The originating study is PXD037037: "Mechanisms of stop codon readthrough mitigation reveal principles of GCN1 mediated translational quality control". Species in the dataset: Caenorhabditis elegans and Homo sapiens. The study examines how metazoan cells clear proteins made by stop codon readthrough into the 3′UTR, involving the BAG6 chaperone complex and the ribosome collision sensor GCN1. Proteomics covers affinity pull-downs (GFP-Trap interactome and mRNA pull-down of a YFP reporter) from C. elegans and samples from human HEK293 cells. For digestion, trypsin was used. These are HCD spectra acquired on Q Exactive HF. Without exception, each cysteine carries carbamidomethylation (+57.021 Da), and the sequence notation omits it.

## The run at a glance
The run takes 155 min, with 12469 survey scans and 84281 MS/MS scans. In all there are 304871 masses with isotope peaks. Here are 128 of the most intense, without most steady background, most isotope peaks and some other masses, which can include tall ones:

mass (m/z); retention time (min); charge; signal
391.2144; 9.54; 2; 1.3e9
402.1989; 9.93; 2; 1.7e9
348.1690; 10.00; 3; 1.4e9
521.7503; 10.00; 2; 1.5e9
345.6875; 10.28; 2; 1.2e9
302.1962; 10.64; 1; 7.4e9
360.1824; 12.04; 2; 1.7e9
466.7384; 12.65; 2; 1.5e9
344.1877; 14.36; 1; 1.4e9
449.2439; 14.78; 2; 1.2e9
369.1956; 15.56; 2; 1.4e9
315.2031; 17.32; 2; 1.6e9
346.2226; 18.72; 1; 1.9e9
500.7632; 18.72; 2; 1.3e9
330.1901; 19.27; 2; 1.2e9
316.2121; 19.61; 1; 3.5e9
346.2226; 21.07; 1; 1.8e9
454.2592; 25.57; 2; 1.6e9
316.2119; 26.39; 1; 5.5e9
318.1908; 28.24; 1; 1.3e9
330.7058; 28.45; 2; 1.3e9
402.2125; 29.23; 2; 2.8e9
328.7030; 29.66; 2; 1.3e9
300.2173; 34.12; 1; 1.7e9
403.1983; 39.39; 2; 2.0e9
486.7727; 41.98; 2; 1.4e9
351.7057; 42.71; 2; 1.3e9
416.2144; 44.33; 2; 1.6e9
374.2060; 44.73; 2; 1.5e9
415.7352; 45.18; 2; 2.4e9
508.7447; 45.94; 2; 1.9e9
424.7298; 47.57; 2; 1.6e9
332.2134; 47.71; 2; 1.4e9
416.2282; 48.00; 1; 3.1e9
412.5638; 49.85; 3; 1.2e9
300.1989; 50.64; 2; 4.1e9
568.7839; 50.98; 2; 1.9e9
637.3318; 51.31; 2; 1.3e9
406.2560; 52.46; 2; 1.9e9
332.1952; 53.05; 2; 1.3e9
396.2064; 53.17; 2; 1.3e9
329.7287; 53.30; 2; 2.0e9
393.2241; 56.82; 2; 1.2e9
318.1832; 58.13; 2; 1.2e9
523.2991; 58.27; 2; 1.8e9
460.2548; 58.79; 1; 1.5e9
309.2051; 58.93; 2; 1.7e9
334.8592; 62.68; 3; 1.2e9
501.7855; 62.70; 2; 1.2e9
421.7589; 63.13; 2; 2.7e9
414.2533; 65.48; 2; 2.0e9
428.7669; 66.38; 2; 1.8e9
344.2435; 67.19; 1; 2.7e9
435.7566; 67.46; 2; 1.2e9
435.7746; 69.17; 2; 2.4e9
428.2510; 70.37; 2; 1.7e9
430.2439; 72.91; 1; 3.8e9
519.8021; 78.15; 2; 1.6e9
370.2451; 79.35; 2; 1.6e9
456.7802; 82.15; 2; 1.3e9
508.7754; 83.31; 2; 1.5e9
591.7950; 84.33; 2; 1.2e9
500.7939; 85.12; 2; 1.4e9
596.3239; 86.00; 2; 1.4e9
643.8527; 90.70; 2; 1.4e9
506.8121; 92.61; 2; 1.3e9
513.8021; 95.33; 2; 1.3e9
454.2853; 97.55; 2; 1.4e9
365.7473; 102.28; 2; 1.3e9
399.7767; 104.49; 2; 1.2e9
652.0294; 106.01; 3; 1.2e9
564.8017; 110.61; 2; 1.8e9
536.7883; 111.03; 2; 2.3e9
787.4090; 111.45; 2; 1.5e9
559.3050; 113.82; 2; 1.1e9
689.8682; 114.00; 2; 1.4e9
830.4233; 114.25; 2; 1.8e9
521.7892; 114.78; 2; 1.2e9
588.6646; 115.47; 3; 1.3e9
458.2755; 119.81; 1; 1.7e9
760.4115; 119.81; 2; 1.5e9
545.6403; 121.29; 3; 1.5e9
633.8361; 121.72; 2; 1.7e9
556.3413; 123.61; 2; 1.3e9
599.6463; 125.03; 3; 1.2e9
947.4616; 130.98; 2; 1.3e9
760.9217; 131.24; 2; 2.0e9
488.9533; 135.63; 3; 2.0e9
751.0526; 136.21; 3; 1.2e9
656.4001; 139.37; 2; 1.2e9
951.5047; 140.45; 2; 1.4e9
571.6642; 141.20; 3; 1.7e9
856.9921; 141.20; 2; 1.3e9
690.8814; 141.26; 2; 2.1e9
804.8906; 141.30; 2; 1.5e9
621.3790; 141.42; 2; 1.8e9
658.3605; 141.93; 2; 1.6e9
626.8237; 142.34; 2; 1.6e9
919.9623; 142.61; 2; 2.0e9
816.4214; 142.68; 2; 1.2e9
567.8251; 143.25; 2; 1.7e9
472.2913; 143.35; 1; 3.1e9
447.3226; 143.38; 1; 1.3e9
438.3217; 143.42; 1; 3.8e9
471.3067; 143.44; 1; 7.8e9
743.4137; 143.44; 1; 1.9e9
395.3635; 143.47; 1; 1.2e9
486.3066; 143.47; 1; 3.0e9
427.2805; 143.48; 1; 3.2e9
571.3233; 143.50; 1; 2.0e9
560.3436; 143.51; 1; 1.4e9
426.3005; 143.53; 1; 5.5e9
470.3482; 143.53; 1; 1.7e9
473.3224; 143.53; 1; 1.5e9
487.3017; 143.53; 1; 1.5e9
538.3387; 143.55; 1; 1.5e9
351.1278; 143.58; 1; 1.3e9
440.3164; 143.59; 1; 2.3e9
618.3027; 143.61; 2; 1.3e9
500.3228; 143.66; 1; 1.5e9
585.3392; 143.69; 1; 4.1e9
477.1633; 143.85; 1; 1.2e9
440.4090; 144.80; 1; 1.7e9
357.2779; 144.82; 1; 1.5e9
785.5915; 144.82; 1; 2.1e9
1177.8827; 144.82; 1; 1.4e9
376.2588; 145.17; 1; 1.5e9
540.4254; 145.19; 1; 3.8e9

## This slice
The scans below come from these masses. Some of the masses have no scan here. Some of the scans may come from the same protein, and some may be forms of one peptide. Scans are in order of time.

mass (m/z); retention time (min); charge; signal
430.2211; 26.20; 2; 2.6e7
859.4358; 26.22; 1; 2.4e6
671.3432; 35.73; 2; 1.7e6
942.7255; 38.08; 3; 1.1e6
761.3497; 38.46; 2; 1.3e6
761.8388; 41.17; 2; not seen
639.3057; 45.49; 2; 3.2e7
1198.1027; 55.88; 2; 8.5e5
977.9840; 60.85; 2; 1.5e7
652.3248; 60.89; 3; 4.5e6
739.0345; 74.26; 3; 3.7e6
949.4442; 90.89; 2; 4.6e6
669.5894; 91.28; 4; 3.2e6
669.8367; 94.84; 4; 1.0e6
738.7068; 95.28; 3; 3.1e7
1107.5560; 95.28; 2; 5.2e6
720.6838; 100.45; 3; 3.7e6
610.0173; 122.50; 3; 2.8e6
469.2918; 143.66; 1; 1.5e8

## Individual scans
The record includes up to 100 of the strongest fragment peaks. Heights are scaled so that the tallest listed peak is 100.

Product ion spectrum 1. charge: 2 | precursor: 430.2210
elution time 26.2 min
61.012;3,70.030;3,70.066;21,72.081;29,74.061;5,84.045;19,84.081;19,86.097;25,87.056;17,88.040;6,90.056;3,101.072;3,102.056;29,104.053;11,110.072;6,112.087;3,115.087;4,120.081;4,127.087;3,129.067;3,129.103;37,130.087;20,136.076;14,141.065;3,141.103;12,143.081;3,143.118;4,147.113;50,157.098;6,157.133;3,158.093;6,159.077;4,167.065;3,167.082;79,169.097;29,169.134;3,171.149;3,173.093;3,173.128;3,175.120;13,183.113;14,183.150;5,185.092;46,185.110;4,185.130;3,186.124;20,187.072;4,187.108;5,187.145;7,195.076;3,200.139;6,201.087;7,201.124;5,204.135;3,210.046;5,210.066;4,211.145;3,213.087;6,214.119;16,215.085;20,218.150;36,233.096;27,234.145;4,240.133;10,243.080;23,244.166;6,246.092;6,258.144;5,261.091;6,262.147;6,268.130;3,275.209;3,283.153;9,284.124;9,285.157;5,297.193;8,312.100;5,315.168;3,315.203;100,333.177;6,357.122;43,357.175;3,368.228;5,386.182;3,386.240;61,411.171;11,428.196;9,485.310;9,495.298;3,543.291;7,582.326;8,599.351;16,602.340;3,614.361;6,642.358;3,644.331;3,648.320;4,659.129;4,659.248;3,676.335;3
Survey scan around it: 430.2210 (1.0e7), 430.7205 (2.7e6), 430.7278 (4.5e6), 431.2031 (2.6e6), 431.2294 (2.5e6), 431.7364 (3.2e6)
First choice: EMNVAPAK (confident)
Protein: Major sperm protein (CELE_F53B6.4, Q9XVN1)
Assigned peaks:
315.203 y_3
386.240 y_4
147.113 y_1
357.122 b_3-18
129.103 y_1-18
218.150 y_2
72.081 V immonium
169.097 internal AP
102.056 a_1
233.096 a_2
243.080 b_2-18
70.066 P immonium
186.124 internal NV-28
130.087 y_1-17
84.081 K-17 immonium
84.045 E-18 immonium
87.056 N immonium
214.119 internal NV
599.351 y_6
141.103 internal AP-28
104.053 M immonium
240.133 internal APA
485.310 y_5
297.193 y_3-18
582.326 y_6-17
200.139 y_2-18
246.092 internal MN
261.091 b_2
285.157 internal NVA
368.228 y_4-18
201.124 y_2-17
185.110 y_4-17^2

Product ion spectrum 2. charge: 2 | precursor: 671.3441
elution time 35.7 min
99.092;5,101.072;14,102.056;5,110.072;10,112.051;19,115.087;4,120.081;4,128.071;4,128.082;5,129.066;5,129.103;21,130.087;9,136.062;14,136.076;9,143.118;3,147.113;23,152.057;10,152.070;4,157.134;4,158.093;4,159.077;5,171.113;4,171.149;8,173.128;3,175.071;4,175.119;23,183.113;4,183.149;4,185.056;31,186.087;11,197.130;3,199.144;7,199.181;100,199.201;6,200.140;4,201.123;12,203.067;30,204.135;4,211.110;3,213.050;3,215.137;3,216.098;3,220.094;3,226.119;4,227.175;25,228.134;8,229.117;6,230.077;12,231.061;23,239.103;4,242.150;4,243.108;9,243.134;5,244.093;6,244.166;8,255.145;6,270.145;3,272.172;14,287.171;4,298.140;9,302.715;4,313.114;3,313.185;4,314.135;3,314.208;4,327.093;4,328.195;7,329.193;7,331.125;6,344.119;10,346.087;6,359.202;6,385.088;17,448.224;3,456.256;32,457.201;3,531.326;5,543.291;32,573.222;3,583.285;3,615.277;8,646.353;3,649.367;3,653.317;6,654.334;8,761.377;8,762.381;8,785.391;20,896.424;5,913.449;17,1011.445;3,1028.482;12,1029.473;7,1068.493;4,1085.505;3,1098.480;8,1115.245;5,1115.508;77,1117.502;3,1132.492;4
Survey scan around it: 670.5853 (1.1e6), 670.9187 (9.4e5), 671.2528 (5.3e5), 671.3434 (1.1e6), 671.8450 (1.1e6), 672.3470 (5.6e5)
First choice: LISDQNQSPSPR (confident)
Protein: RRM domain-containing protein (CELE_H05C05.1, H2L0A8)
Assigned peaks:
199.181 a_2
1115.508 y_10
456.256 y_4
543.291 y_5
185.056 internal SD-18
203.067 internal SD
227.175 b_2
175.119 y_1
785.391 y_7
913.449 y_8
101.072 Q immonium
272.172 y_2
201.123 internal IS
1028.482 y_9
243.108 internal QN
1098.480 y_10-17
255.145 y_2-17
244.093 internal DQ
331.125 internal SDQ
359.202 y_3
896.424 y_8-17
314.208 b_3
175.071 internal SD-28
183.113 internal IS-18
158.093 y_1-17
313.114 internal SDQ-18
448.224 y_8-18^2
216.098 internal QS
1011.445 y_9-17
173.128 internal IS-28
Probable second peptide in the scan: DDDDDDNDDDVDDEVRK, 3+, precursor 670.58. Ions: y_1 147.113, b_2 231.061, b_3 346.087, y_4 531.326, y_5 646.353, y_6 761.377

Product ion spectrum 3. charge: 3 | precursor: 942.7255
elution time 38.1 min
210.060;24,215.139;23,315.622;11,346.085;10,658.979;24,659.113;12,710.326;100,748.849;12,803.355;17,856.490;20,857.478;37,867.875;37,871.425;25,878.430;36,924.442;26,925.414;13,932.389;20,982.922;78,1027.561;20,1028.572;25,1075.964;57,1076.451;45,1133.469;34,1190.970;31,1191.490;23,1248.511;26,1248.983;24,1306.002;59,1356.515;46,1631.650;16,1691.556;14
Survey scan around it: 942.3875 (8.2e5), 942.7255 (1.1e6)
First choice: ITDDDDGETEEADGGETTENSSPERR as its M+1 isotope (fairly confident)
Protein: RRM domain-containing protein (CELE_H05C05.1, H2L0A8)
Assigned peaks:
710.326 y_13^2
982.922 y_18^2
1306.002 y_24^2
1075.964 y_20^2
1356.515 y_25^2
867.875 y_16^2
1133.469 y_21^2
1190.970 y_22^2
1248.511 y_23^2
215.139 b_2
932.389 y_17^2
803.355 y_15^2
346.085 internal DDD

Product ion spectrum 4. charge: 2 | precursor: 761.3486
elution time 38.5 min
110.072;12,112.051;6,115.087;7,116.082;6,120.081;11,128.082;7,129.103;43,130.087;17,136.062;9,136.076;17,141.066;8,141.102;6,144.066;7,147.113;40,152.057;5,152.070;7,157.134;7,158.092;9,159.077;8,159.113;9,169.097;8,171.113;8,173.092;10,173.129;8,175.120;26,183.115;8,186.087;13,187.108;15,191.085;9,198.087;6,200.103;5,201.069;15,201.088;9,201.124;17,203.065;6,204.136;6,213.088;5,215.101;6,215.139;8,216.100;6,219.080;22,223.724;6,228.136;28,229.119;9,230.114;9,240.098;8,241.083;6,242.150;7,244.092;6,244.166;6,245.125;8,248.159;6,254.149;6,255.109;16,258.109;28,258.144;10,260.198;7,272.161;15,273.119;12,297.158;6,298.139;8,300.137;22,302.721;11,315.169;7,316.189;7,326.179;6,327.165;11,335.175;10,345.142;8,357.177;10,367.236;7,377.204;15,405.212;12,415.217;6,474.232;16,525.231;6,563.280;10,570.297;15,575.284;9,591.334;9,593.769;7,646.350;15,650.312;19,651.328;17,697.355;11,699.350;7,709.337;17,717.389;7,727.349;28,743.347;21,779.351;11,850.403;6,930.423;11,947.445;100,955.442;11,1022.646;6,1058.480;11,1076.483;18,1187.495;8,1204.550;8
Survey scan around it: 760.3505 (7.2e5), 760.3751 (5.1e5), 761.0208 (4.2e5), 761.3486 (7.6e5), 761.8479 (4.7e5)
First choice: MSVQEPAESSANGSK (confident)
Protein: RRM domain-containing protein (CELE_H05C05.1, H2L0A8)
Assigned peaks:
947.445 y_10
129.103 y_1-18
147.113 y_1
300.137 b_3-18
219.080 b_2
743.347 b_7
650.312 y_7
1076.483 y_11
130.087 y_1-17
474.232 y_10^2
255.109 internal SAN-18
201.069 b_2-18
273.119 internal SAN
405.212 y_4
779.351 y_8
1058.480 y_11-18
930.423 y_10-17
563.280 y_6
357.177 internal VQE
191.085 a_2
298.139 internal EPA
1204.550 y_12
315.169 internal SVQ
593.769 y_12-18^2
850.403 y_9
297.158 internal SVQ-18

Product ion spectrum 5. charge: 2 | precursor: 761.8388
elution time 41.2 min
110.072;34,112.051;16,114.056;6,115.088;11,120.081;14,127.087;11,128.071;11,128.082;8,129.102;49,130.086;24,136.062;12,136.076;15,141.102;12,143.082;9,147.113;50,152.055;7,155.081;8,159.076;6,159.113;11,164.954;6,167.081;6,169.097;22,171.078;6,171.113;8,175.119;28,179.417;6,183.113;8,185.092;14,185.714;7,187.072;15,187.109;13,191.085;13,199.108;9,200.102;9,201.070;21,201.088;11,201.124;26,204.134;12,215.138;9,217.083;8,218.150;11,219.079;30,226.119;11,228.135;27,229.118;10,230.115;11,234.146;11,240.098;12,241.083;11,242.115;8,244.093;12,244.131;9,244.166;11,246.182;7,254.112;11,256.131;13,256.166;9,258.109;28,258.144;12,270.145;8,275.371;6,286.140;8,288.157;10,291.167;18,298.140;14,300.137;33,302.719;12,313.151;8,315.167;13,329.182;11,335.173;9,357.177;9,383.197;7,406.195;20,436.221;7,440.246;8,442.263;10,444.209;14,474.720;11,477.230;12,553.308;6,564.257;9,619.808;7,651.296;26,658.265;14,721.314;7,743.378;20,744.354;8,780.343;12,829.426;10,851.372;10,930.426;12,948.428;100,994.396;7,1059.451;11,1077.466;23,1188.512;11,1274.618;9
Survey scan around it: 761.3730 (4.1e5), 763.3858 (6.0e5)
Compared with scan 4, this peptide measures about 0.98 Da heavier. The peaks in common include that scan's b_2 and y_1. Moved by the same mass: that scan's y_4 to 406.195, y_6 to 564.257, y_7 to 651.296, y_8 to 780.343, y_9 to 851.372.
First choice: MSVQEPAESSAN(deam)GSK (confident)
Protein: RRM domain-containing protein (CELE_H05C05.1, H2L0A8)
Assigned peaks:
948.428 y_10
147.113 y_1
129.102 y_1-18
300.137 b_3-18
219.079 b_2
651.296 y_7
130.086 y_1-17
1077.466 y_11
201.070 b_2-18
406.195 y_4
291.167 y_3
444.209 internal SVQE
298.140 internal EPA
191.085 a_2
315.167 internal SVQ
244.093 internal AN(deam)G
477.230 y_5
780.343 y_8
930.426 y_10-18
1059.451 y_11-18
474.720 y_10^2
234.146 y_2
1188.512 y_12-17
851.372 y_9
564.257 y_6
357.177 internal VQE

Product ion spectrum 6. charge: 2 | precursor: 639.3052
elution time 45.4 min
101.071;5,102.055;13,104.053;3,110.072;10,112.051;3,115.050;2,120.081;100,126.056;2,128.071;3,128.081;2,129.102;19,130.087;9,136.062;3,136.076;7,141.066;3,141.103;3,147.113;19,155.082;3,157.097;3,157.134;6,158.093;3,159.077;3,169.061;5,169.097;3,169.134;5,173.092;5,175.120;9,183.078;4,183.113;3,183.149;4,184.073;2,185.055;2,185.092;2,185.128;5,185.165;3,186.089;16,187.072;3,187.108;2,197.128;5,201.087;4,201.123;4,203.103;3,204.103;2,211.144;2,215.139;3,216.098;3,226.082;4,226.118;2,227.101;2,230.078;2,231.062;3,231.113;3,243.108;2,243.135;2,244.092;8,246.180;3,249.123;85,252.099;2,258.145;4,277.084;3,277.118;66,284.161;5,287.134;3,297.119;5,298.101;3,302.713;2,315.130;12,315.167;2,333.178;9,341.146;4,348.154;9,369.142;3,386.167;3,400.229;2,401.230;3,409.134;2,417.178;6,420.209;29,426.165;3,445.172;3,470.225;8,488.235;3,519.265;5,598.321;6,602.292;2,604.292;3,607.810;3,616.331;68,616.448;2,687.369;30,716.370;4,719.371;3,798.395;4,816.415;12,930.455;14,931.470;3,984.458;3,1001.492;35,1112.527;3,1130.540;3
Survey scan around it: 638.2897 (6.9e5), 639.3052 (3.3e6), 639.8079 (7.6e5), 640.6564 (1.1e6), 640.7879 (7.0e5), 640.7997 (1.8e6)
First choice: FEANEAPVSGEK (confident)
Protein: Ribosome biogenesis regulatory protein homolog (rrsr-1, Q9XVT0)
Assigned peaks:
120.081 F immonium
249.123 a_2
616.331 y_6
277.118 b_2
1001.492 y_10
687.369 y_7
420.209 y_4
147.113 y_1
129.102 y_1-18
186.089 internal AN
930.455 y_9
102.055 E immonium
315.130 internal EAN
816.415 y_8
333.178 y_3
348.154 b_3
130.087 y_1-17
470.225 internal PVSGE
244.092 internal NE
598.321 y_6-18
284.161 internal PVS
197.128 internal PV
169.134 internal PV-28
297.119 internal EAN-18
173.092 internal EA-28
169.061 internal GE-18
258.145 y_2-18
201.087 internal EA
226.082 internal NE-18
183.078 internal EA-18
798.395 y_8-18
158.093 internal AN-28
187.072 internal GE
169.097 internal AP
1112.527 y_11-18
1130.540 y_11
445.172 b_4-17
386.167 internal ANEA
159.077 internal GE-28
141.103 internal AP-28
216.098 internal NE-28
315.167 y_3-18
187.108 internal VS

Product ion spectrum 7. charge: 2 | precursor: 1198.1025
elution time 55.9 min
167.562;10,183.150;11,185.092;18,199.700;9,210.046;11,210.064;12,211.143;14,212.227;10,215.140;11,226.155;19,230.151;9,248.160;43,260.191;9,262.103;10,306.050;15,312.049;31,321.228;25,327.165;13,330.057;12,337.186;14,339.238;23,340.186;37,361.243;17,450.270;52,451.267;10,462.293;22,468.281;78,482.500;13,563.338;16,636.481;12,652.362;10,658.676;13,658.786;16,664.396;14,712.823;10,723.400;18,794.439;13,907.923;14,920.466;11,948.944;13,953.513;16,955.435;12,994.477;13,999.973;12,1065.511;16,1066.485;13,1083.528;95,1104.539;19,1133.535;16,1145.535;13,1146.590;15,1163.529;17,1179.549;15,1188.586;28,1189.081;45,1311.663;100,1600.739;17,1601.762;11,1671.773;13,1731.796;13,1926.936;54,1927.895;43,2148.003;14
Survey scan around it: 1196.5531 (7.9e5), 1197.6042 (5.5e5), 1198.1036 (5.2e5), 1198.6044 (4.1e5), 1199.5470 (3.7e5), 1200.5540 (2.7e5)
First choice: KPLEPSAASSDPSSSSTTTTTITK as its M+1 isotope (confident)
Protein: RRM domain-containing protein (CELE_H05C05.1, H2L0A8)
Assigned peaks:
1311.663 y_13
1083.528 b_11
468.281 b_4
450.270 b_4-18
1189.081 p-17^2
248.160 y_2
340.186 internal PLE
1188.586 p-18^2
321.228 b_3-18
339.238 b_3
462.293 y_4
226.155 b_2
723.400 b_7
185.092 internal PS
361.243 y_3
1600.739 y_16
1065.511 b_11-18
1133.535 y_23^2
953.513 y_9
563.338 y_5
211.143 internal PL
907.923 b_19-17^2
794.439 b_8
1671.773 y_17
327.165 internal PSAA
955.435 y_20-17^2
183.150 internal PL-28
215.140 internal TI
652.362 b_6
262.103 internal SSS
712.823 b_15-17^2
230.151 y_2-18

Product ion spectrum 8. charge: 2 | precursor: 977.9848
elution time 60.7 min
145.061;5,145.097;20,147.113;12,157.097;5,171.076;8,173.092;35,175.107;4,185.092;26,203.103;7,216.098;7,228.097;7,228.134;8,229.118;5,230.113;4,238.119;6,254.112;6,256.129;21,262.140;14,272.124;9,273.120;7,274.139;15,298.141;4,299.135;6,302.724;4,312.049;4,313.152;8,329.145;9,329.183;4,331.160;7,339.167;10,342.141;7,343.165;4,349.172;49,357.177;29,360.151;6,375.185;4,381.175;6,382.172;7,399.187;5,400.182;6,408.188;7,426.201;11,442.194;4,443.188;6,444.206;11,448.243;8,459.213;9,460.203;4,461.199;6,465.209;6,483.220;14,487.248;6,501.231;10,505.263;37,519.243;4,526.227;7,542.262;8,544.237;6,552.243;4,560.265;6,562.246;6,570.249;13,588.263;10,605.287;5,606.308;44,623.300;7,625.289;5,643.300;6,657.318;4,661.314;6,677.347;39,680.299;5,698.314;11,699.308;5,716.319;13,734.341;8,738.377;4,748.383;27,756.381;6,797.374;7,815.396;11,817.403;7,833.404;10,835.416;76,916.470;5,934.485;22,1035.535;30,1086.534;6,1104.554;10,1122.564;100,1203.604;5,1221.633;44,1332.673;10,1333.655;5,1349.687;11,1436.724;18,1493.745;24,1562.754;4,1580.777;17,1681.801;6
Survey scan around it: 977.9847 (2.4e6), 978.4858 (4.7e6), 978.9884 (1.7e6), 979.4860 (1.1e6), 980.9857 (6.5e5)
First choice: TATTSGSQVSTVSAATGVSDK (confident)
Protein: Major sperm protein (CELE_F53B6.4, Q9XVN1)
Assigned peaks:
1122.564 y_12
835.416 y_9
349.172 y_3
606.308 y_6
1221.633 y_13
677.347 y_7
505.263 y_5
173.092 b_2
1035.535 y_11
357.177 b_4-18
748.383 y_8
185.092 internal TT-18
1493.745 y_16
934.485 y_10
256.129 b_3-18
145.097 a_2
1436.724 y_15
1580.777 y_17
274.139 b_3
262.140 y_2
716.319 b_8-18
147.113 y_1
1349.687 y_14
815.396 b_9-18
444.206 b_5-18
1332.673 y_14-17
833.404 b_9
501.231 b_6-18
588.263 b_7-18
1104.554 y_12-18
448.243 y_4
228.134 internal QV
273.120 internal GSQ
331.160 y_3-18
216.098 internal SQ
203.103 internal TT
817.403 y_9-18
360.151 internal SGSQ
487.248 y_5-18
157.097 internal GV
145.061 internal SG
916.470 y_10-18
230.113 internal SAA
329.183 internal VSAA
1562.754 y_17-18
175.107 internal TT-28
375.185 b_4
519.243 b_6
738.377 y_16-18^2

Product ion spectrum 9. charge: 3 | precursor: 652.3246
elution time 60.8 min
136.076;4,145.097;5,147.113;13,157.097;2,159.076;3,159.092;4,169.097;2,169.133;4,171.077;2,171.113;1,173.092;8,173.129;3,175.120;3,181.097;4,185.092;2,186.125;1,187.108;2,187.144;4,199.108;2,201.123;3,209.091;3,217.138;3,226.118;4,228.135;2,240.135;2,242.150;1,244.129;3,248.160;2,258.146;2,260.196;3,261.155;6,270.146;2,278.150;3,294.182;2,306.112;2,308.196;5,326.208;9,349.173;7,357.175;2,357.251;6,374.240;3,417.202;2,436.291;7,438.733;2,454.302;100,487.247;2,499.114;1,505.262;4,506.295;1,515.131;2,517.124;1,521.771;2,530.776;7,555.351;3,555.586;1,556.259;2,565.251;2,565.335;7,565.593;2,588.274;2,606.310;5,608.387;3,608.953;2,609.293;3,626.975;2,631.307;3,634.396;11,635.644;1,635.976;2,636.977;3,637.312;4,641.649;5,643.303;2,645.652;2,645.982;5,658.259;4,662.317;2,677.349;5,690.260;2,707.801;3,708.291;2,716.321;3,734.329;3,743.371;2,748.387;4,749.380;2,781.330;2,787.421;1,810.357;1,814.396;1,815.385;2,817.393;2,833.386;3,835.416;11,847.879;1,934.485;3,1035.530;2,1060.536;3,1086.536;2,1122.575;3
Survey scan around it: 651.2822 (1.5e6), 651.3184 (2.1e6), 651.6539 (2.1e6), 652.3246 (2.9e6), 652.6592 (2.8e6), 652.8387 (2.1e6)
The same neutral mass as scan 8, in a different charge state and at about the same time. Shared peaks include scan 8's y_5, y_6, y_7, y_8, y_9, y_10, y_11 and y_12.
First choice: TATTSGSQVSTVSAATGVSDK (confident)
Protein: Major sperm protein (CELE_F53B6.4, Q9XVN1)
Assigned peaks:
147.113 y_1
835.416 y_9
173.092 b_2
349.173 y_3
677.349 y_7
145.097 a_2
606.310 y_6
505.262 y_5
748.387 y_8
244.129 y_2-18
716.321 b_8-18
734.329 b_8
1122.575 y_12
934.485 y_10
815.385 b_9-18
240.135 internal VSA-18
258.146 internal VSA
357.175 b_4-18
1035.530 y_11
487.247 y_5-18

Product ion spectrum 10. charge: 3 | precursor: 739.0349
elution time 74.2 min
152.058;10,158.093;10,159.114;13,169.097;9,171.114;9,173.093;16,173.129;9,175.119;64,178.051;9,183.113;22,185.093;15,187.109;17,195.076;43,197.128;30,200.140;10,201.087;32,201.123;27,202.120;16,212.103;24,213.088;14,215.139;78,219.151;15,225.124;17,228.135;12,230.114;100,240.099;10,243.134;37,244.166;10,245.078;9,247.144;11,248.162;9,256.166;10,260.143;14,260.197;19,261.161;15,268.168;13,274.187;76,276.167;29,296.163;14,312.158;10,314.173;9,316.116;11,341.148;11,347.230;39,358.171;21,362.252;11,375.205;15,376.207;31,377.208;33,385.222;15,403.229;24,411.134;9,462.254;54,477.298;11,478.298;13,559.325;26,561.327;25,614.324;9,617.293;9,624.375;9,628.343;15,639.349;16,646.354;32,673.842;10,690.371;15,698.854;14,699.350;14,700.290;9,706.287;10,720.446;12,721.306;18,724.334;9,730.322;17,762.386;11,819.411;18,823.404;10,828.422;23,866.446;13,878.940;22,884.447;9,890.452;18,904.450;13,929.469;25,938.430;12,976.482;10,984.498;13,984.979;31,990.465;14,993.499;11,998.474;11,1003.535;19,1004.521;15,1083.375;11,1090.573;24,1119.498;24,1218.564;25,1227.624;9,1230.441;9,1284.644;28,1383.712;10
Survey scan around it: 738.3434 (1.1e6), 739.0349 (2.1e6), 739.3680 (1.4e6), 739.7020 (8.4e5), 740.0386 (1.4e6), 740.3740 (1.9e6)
First choice: TQQTTGSQVGHSLAEEVN(deam)SIK (confident)
Protein: Major sperm protein (CELE_F53B6.4, Q9XVN1)
Assigned peaks:
230.114 b_2
462.254 y_4
347.230 y_3
984.979 y_19-17^2
1284.644 y_12
929.469 y_18^2
561.327 y_5
212.103 b_2-18
1090.573 y_10
828.422 y_16^2
878.940 y_17^2
358.171 b_3
260.197 y_2
1003.535 y_9
819.411 y_7
890.452 y_8
202.120 a_2
690.371 y_6
699.350 b_14^2 13C
296.163 internal LAE-18
698.854 b_14^2
213.088 b_2-17
984.498 y_19-18^2
341.148 b_3-17
993.499 y_19^2
1383.712 y_13
614.324 y_11^2
314.173 internal LAE
1227.624 y_11
617.293 b_6

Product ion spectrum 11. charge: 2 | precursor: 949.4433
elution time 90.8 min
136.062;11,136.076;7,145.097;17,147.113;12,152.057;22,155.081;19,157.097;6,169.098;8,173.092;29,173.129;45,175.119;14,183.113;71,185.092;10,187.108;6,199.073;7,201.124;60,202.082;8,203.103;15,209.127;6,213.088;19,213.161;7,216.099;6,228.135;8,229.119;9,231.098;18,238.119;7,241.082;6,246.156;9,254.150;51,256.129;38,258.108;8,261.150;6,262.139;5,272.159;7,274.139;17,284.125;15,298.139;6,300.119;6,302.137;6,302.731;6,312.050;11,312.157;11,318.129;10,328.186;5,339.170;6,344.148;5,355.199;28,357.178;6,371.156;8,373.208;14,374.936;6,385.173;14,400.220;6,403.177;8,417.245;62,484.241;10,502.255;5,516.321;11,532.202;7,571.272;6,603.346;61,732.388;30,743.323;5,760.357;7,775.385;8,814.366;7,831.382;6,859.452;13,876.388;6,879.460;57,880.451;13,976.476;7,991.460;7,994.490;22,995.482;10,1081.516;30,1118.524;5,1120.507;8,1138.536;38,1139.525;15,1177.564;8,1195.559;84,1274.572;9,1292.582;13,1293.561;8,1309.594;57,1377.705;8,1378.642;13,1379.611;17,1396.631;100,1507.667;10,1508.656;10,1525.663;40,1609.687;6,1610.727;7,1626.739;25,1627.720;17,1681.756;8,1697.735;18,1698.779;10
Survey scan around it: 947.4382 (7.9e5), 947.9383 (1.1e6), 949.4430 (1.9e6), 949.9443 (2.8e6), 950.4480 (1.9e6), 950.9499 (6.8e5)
First choice: VTATESNGGSDFESVRIE (confident)
Protein: Cystatin domain-containing protein (pugs-8, O18156)
Assigned peaks:
1396.631 y_13
1195.559 y_11
183.113 b_2-18
417.245 y_3
603.346 y_5
201.124 b_2
1309.594 y_12
879.460 y_7
254.150 b_3-18
173.129 a_2
1525.663 y_14
256.129 internal TAT-18
1138.536 y_10
732.388 y_6
1081.516 y_9
173.092 internal TA
355.199 b_4-18
1626.739 y_15
994.490 y_8
155.081 internal TA-18
213.088 internal TE-18
1697.735 y_16
231.098 internal TE
274.139 internal TAT
1379.611 y_13-17
145.097 internal TA-28
284.125 internal ATE-18
203.103 internal TE-28
373.208 b_4
1292.582 y_12-17
1378.642 y_13-18
516.321 y_4
318.129 internal TES
1508.656 y_14-17
484.241 b_5-18
1507.667 y_14-18
1177.564 y_11-18
202.082 internal SN
169.098 internal SV-18
1120.507 y_10-18
976.476 y_8-18
272.159 b_3
760.357 b_8
1609.687 y_15-17
300.119 internal TES-18
302.137 internal ATE
571.272 b_6-18
400.220 y_3-17
187.108 internal SV
743.323 b_8-17
502.255 b_5

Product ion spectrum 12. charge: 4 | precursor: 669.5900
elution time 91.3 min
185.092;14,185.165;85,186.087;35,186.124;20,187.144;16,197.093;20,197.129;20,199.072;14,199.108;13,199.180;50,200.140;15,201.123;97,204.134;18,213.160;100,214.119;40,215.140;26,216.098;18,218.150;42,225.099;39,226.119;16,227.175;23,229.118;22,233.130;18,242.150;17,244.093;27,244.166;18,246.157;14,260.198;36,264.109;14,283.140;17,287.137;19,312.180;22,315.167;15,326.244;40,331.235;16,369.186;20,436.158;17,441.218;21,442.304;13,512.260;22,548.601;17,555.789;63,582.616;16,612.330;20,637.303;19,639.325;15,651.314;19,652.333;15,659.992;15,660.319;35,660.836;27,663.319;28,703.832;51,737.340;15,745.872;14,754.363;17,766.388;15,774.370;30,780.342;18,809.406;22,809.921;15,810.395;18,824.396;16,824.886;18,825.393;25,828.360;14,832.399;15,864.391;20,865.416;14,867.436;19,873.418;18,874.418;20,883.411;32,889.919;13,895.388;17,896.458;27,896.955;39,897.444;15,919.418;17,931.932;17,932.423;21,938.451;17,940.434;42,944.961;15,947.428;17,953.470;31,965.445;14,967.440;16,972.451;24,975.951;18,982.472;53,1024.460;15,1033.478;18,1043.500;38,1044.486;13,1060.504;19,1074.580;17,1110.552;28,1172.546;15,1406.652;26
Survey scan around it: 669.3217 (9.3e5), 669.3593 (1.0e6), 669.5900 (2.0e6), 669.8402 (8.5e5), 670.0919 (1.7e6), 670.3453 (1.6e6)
First choice: LVLLTANANGSTNPHEAFANQAEHR (confident)
Protein: Major sperm protein (CELE_F53B6.4, Q9XVN1)
Assigned peaks:
213.160 b_2
185.165 a_2
703.832 y_12^2
940.434 y_17^2
326.244 b_3
1043.500 y_9
883.411 y_16^2
1406.652 y_12
825.393 y_7
972.451 y_8
312.180 y_2
512.260 y_4
441.218 y_3
287.137 internal TAN
975.951 y_18^2
754.363 y_6
967.440 y_18-17^2
737.340 y_6-17
1172.546 y_10
1024.460 y_19-17^2

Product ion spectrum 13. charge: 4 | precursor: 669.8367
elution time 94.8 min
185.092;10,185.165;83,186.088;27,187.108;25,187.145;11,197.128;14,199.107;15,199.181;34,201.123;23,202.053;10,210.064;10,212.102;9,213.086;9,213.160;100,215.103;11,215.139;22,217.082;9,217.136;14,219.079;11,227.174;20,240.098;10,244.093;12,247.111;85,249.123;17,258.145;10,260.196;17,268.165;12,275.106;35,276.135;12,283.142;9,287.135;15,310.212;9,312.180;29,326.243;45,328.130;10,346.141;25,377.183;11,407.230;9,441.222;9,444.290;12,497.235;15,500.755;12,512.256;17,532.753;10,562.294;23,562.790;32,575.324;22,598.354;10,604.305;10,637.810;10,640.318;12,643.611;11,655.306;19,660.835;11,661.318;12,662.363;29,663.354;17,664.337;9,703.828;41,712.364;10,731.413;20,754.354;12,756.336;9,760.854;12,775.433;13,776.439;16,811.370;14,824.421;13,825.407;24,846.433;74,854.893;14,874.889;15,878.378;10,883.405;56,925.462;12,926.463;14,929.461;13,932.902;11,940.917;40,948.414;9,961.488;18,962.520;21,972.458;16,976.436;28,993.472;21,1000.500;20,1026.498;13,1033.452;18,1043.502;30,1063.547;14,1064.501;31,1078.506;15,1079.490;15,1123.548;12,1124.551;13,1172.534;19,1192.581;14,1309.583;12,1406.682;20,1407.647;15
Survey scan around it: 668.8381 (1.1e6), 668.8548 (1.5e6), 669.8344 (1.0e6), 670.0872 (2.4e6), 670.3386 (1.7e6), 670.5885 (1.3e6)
Compared with scan 12, the neutral mass is about 0.99 Da heavier. The peaks in common include that scan's y_6, y_7, y_8, y_9, y_10, y_12, y_12^2 and y_16^2. Moved by the same mass, divided by the ion's charge: that scan's y_17^2 to 940.917, y_18^2 to 976.436.
First choice: LVLLTANAN(deam)GSTNPHEAFANQAEHR (confident)
Protein: Major sperm protein (CELE_F53B6.4, Q9XVN1)
Assigned peaks:
213.160 b_2
185.165 a_2
883.405 y_16^2
326.243 b_3
703.828 y_12^2
940.917 y_17^2
1043.502 y_9
312.180 y_2
976.436 y_18^2
825.407 y_7
1406.682 y_12
655.306 y_11^2
1172.534 y_10
1033.452 y_19^2
512.256 y_4
972.458 y_8
874.889 y_16-17^2
287.135 internal TAN
926.463 b_18^2
854.893 y_15^2
811.370 y_14^2
754.354 y_6
640.318 y_5
760.854 y_13^2
244.093 internal AN(deam)G
1309.583 y_11
441.222 y_3

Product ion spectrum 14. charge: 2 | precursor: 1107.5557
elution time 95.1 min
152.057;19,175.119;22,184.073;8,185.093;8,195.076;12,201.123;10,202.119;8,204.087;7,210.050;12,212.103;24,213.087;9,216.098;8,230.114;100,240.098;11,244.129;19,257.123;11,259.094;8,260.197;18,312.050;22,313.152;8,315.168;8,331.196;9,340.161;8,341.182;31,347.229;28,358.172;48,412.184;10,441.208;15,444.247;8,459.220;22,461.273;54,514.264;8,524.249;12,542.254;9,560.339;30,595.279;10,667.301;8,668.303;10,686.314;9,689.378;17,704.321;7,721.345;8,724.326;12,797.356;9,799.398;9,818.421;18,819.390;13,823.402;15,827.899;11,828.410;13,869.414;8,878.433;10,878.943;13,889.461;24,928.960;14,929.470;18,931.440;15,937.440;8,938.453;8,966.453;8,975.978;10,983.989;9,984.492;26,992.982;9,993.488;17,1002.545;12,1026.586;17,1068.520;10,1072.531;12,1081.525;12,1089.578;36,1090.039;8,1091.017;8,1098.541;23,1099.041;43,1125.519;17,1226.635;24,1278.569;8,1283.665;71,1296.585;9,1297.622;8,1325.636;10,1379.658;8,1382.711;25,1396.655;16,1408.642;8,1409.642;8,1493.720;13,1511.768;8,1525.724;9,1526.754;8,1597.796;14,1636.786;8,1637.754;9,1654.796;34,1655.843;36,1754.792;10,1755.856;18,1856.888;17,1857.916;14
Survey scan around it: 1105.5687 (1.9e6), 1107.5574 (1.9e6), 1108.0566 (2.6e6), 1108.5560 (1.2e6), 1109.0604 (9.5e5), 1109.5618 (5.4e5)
Compared with scan 10, the neutral mass is about 0.99 Da lighter. Shared peaks include that scan's b_2, b_3, y_2 and y_3. Shifted by that mass: scan 10's y_4 to 461.273, y_5 to 560.339, y_6 to 689.378, y_7 to 818.421, y_8 to 889.461.
First choice: TQQTTGSQVGHSLAEEVNSIK (confident)
Protein: Major sperm protein (CELE_F53B6.4, Q9XVN1)
Assigned peaks:
230.114 b_2
1283.665 y_12
461.273 y_4
358.172 b_3
1099.041 p-17^2
1089.578 y_10
1654.796 b_16
560.339 y_5
347.229 y_3
984.492 y_19-17^2
1382.711 y_13
889.461 y_8
212.103 b_2-18
1226.635 y_11
1098.541 p-18^2
459.220 b_4
818.421 y_7
260.197 y_2
1755.856 y_17
993.488 y_19^2 13C
689.378 y_6
1125.519 b_11
1396.655 b_14
441.208 b_4-18
931.440 b_9
1597.796 y_15
928.960 y_18^2
819.390 b_16-17^2
1072.531 y_10-17
1002.545 y_9
257.123 internal QQ
827.899 b_16^2
201.123 internal SL
1325.636 b_13
878.433 y_17^2
1637.754 b_16-17
213.087 b_2-17
983.989 y_19-18^2
542.254 b_5-18
1525.724 b_15
992.982 y_19^2
686.314 b_7-18
799.398 y_15^2
340.161 b_3-18
1379.658 b_14-17
315.168 internal SQV
216.098 internal SQ
444.247 y_4-17
1636.786 b_16-18
202.119 a_2
259.094 internal EE
704.321 b_7

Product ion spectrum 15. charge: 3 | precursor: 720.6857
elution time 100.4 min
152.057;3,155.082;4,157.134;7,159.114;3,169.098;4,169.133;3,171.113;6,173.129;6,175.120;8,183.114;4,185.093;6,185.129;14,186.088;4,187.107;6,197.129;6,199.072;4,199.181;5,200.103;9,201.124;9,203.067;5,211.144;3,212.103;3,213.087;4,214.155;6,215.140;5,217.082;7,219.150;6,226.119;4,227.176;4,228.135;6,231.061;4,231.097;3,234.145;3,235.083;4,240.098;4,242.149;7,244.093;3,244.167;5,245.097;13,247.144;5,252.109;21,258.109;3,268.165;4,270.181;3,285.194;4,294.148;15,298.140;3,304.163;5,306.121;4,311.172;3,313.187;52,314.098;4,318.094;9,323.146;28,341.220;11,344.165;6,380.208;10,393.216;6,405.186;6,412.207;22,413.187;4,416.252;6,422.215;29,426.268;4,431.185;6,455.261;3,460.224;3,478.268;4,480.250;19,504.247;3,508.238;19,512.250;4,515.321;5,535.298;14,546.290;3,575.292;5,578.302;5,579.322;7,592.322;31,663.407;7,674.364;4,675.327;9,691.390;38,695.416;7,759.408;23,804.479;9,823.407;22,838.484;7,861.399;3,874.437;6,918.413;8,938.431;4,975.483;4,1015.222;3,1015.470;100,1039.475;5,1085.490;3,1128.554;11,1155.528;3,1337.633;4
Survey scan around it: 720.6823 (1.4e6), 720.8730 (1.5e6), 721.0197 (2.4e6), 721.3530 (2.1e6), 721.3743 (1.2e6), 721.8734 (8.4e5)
First choice: NHAVIGVLSDDTDPM(ox)VSVM(ox)K (confident)
Protein: Probable 26S proteasome regulatory subunit 4 (rpt-2, O16368)
Assigned peaks:
691.390 b_7
592.322 b_6
422.215 b_4
323.146 b_3
759.408 y_7-64
412.207 y_7^2
823.407 y_7
252.109 b_2
480.250 y_4
294.148 y_2
535.298 b_5
341.220 internal AVIG
380.208 y_7-64^2
318.094 internal SDD
804.479 b_8
579.322 y_5
344.165 internal PM(ox)V
393.216 y_3
416.252 y_4-64
405.186 b_4-17
874.437 y_8-64
1039.475 y_9
575.292 b_6-17
515.321 y_5-64
306.121 b_3-17
235.083 b_2-17
938.431 y_8
975.483 y_9-64
674.364 b_7-17
1337.633 b_13
270.181 internal VIG
861.399 y_16-17^2

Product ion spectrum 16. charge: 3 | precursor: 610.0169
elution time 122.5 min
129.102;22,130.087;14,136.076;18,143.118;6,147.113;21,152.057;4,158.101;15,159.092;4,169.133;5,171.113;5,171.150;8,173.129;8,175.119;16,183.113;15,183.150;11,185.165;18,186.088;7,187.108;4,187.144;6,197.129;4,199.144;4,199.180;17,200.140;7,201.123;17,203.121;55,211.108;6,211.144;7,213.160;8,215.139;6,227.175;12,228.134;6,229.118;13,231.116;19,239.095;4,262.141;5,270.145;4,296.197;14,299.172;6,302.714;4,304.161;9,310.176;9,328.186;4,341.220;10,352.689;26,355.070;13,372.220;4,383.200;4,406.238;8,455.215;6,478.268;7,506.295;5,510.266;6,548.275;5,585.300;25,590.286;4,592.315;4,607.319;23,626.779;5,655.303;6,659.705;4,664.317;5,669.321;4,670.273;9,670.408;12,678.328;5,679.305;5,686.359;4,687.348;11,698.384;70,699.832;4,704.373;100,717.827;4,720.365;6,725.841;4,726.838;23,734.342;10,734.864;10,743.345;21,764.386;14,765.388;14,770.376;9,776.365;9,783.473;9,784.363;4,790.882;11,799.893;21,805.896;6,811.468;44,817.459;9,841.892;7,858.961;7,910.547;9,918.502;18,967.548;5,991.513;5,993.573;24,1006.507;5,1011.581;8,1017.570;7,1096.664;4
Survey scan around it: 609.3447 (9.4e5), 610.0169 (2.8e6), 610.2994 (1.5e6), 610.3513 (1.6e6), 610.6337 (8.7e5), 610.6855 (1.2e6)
First choice: RVEEAIIVTLPPATYR (confident)
Protein: Ribosome biogenesis regulatory protein homolog (rrsr-1, Q9XVT0)
Assigned peaks:
704.373 y_6
698.384 b_6
811.468 b_7
352.689 y_6^2
585.300 b_5
993.573 b_9-18
607.319 y_5
136.076 Y immonium
918.502 y_8
175.119 y_1
687.348 y_6-17
304.161 y_5^2
910.547 b_8
783.473 a_7
817.459 y_7
1011.581 b_9
406.238 b_7^2
1017.570 y_9
510.266 y_4
506.295 b_9^2
590.286 y_5-17
686.359 y_6-18
270.145 internal PAT

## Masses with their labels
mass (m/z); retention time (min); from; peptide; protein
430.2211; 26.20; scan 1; EMNVAPAK; Major sperm protein (Q9XVN1)
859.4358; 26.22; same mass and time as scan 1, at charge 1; EMNVAPAK; Major sperm protein (Q9XVN1)
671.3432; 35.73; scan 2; LISDQNQSPSPR; RRM domain-containing protein (H2L0A8)
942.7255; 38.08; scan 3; ITDDDDGETEEADGGETTENSSPERR as its M+1 isotope; RRM domain-containing protein (H2L0A8)
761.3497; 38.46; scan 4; MSVQEPAESSANGSK; RRM domain-containing protein (H2L0A8)
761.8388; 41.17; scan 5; MSVQEPAESSAN(deam)GSK; RRM domain-containing protein (H2L0A8)
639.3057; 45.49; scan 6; FEANEAPVSGEK; rrsr-1
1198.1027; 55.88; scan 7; KPLEPSAASSDPSSSSTTTTTITK as its M+1 isotope; RRM domain-containing protein (H2L0A8)
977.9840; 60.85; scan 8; TATTSGSQVSTVSAATGVSDK; Major sperm protein (Q9XVN1)
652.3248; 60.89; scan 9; TATTSGSQVSTVSAATGVSDK; Major sperm protein (Q9XVN1)
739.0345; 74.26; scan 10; TQQTTGSQVGHSLAEEVN(deam)SIK; Major sperm protein (Q9XVN1)
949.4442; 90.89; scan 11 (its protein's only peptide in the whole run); VTATESNGGSDFESVRIE; pugs-8 (rests on one peptide)
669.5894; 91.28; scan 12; LVLLTANANGSTNPHEAFANQAEHR; Major sperm protein (Q9XVN1)
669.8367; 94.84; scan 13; LVLLTANAN(deam)GSTNPHEAFANQAEHR; Major sperm protein (Q9XVN1)
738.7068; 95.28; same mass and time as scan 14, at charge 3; TQQTTGSQVGHSLAEEVNSIK; Major sperm protein (Q9XVN1)
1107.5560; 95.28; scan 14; TQQTTGSQVGHSLAEEVNSIK; Major sperm protein (Q9XVN1)
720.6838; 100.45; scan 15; NHAVIGVLSDDTDPM(ox)VSVM(ox)K; rpt-2
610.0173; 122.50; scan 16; RVEEAIIVTLPPATYR; rrsr-1
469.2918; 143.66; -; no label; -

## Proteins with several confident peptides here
- Scans 1, 8, 9, 10, 12, 13 and 14: 4 peptides of Major sperm protein (CELE_F53B6.4, Q9XVN1). These scans cover residues 146-166, 212-232, 236-243 and 308-332 of its 342 residues.
- Scans 2, 3, 4, 5 and 7: 4 peptides of RRM domain-containing protein (CELE_H05C05.1, H2L0A8). These scans cover residues 23-34, 70-84, 112-137 and 801-824 of its 903 residues.
- Scans 6 and 16: 2 peptides of Ribosome biogenesis regulatory protein homolog (rrsr-1, Q9XVT0). These scans cover residues 59-74 and 238-249 of its 333 residues.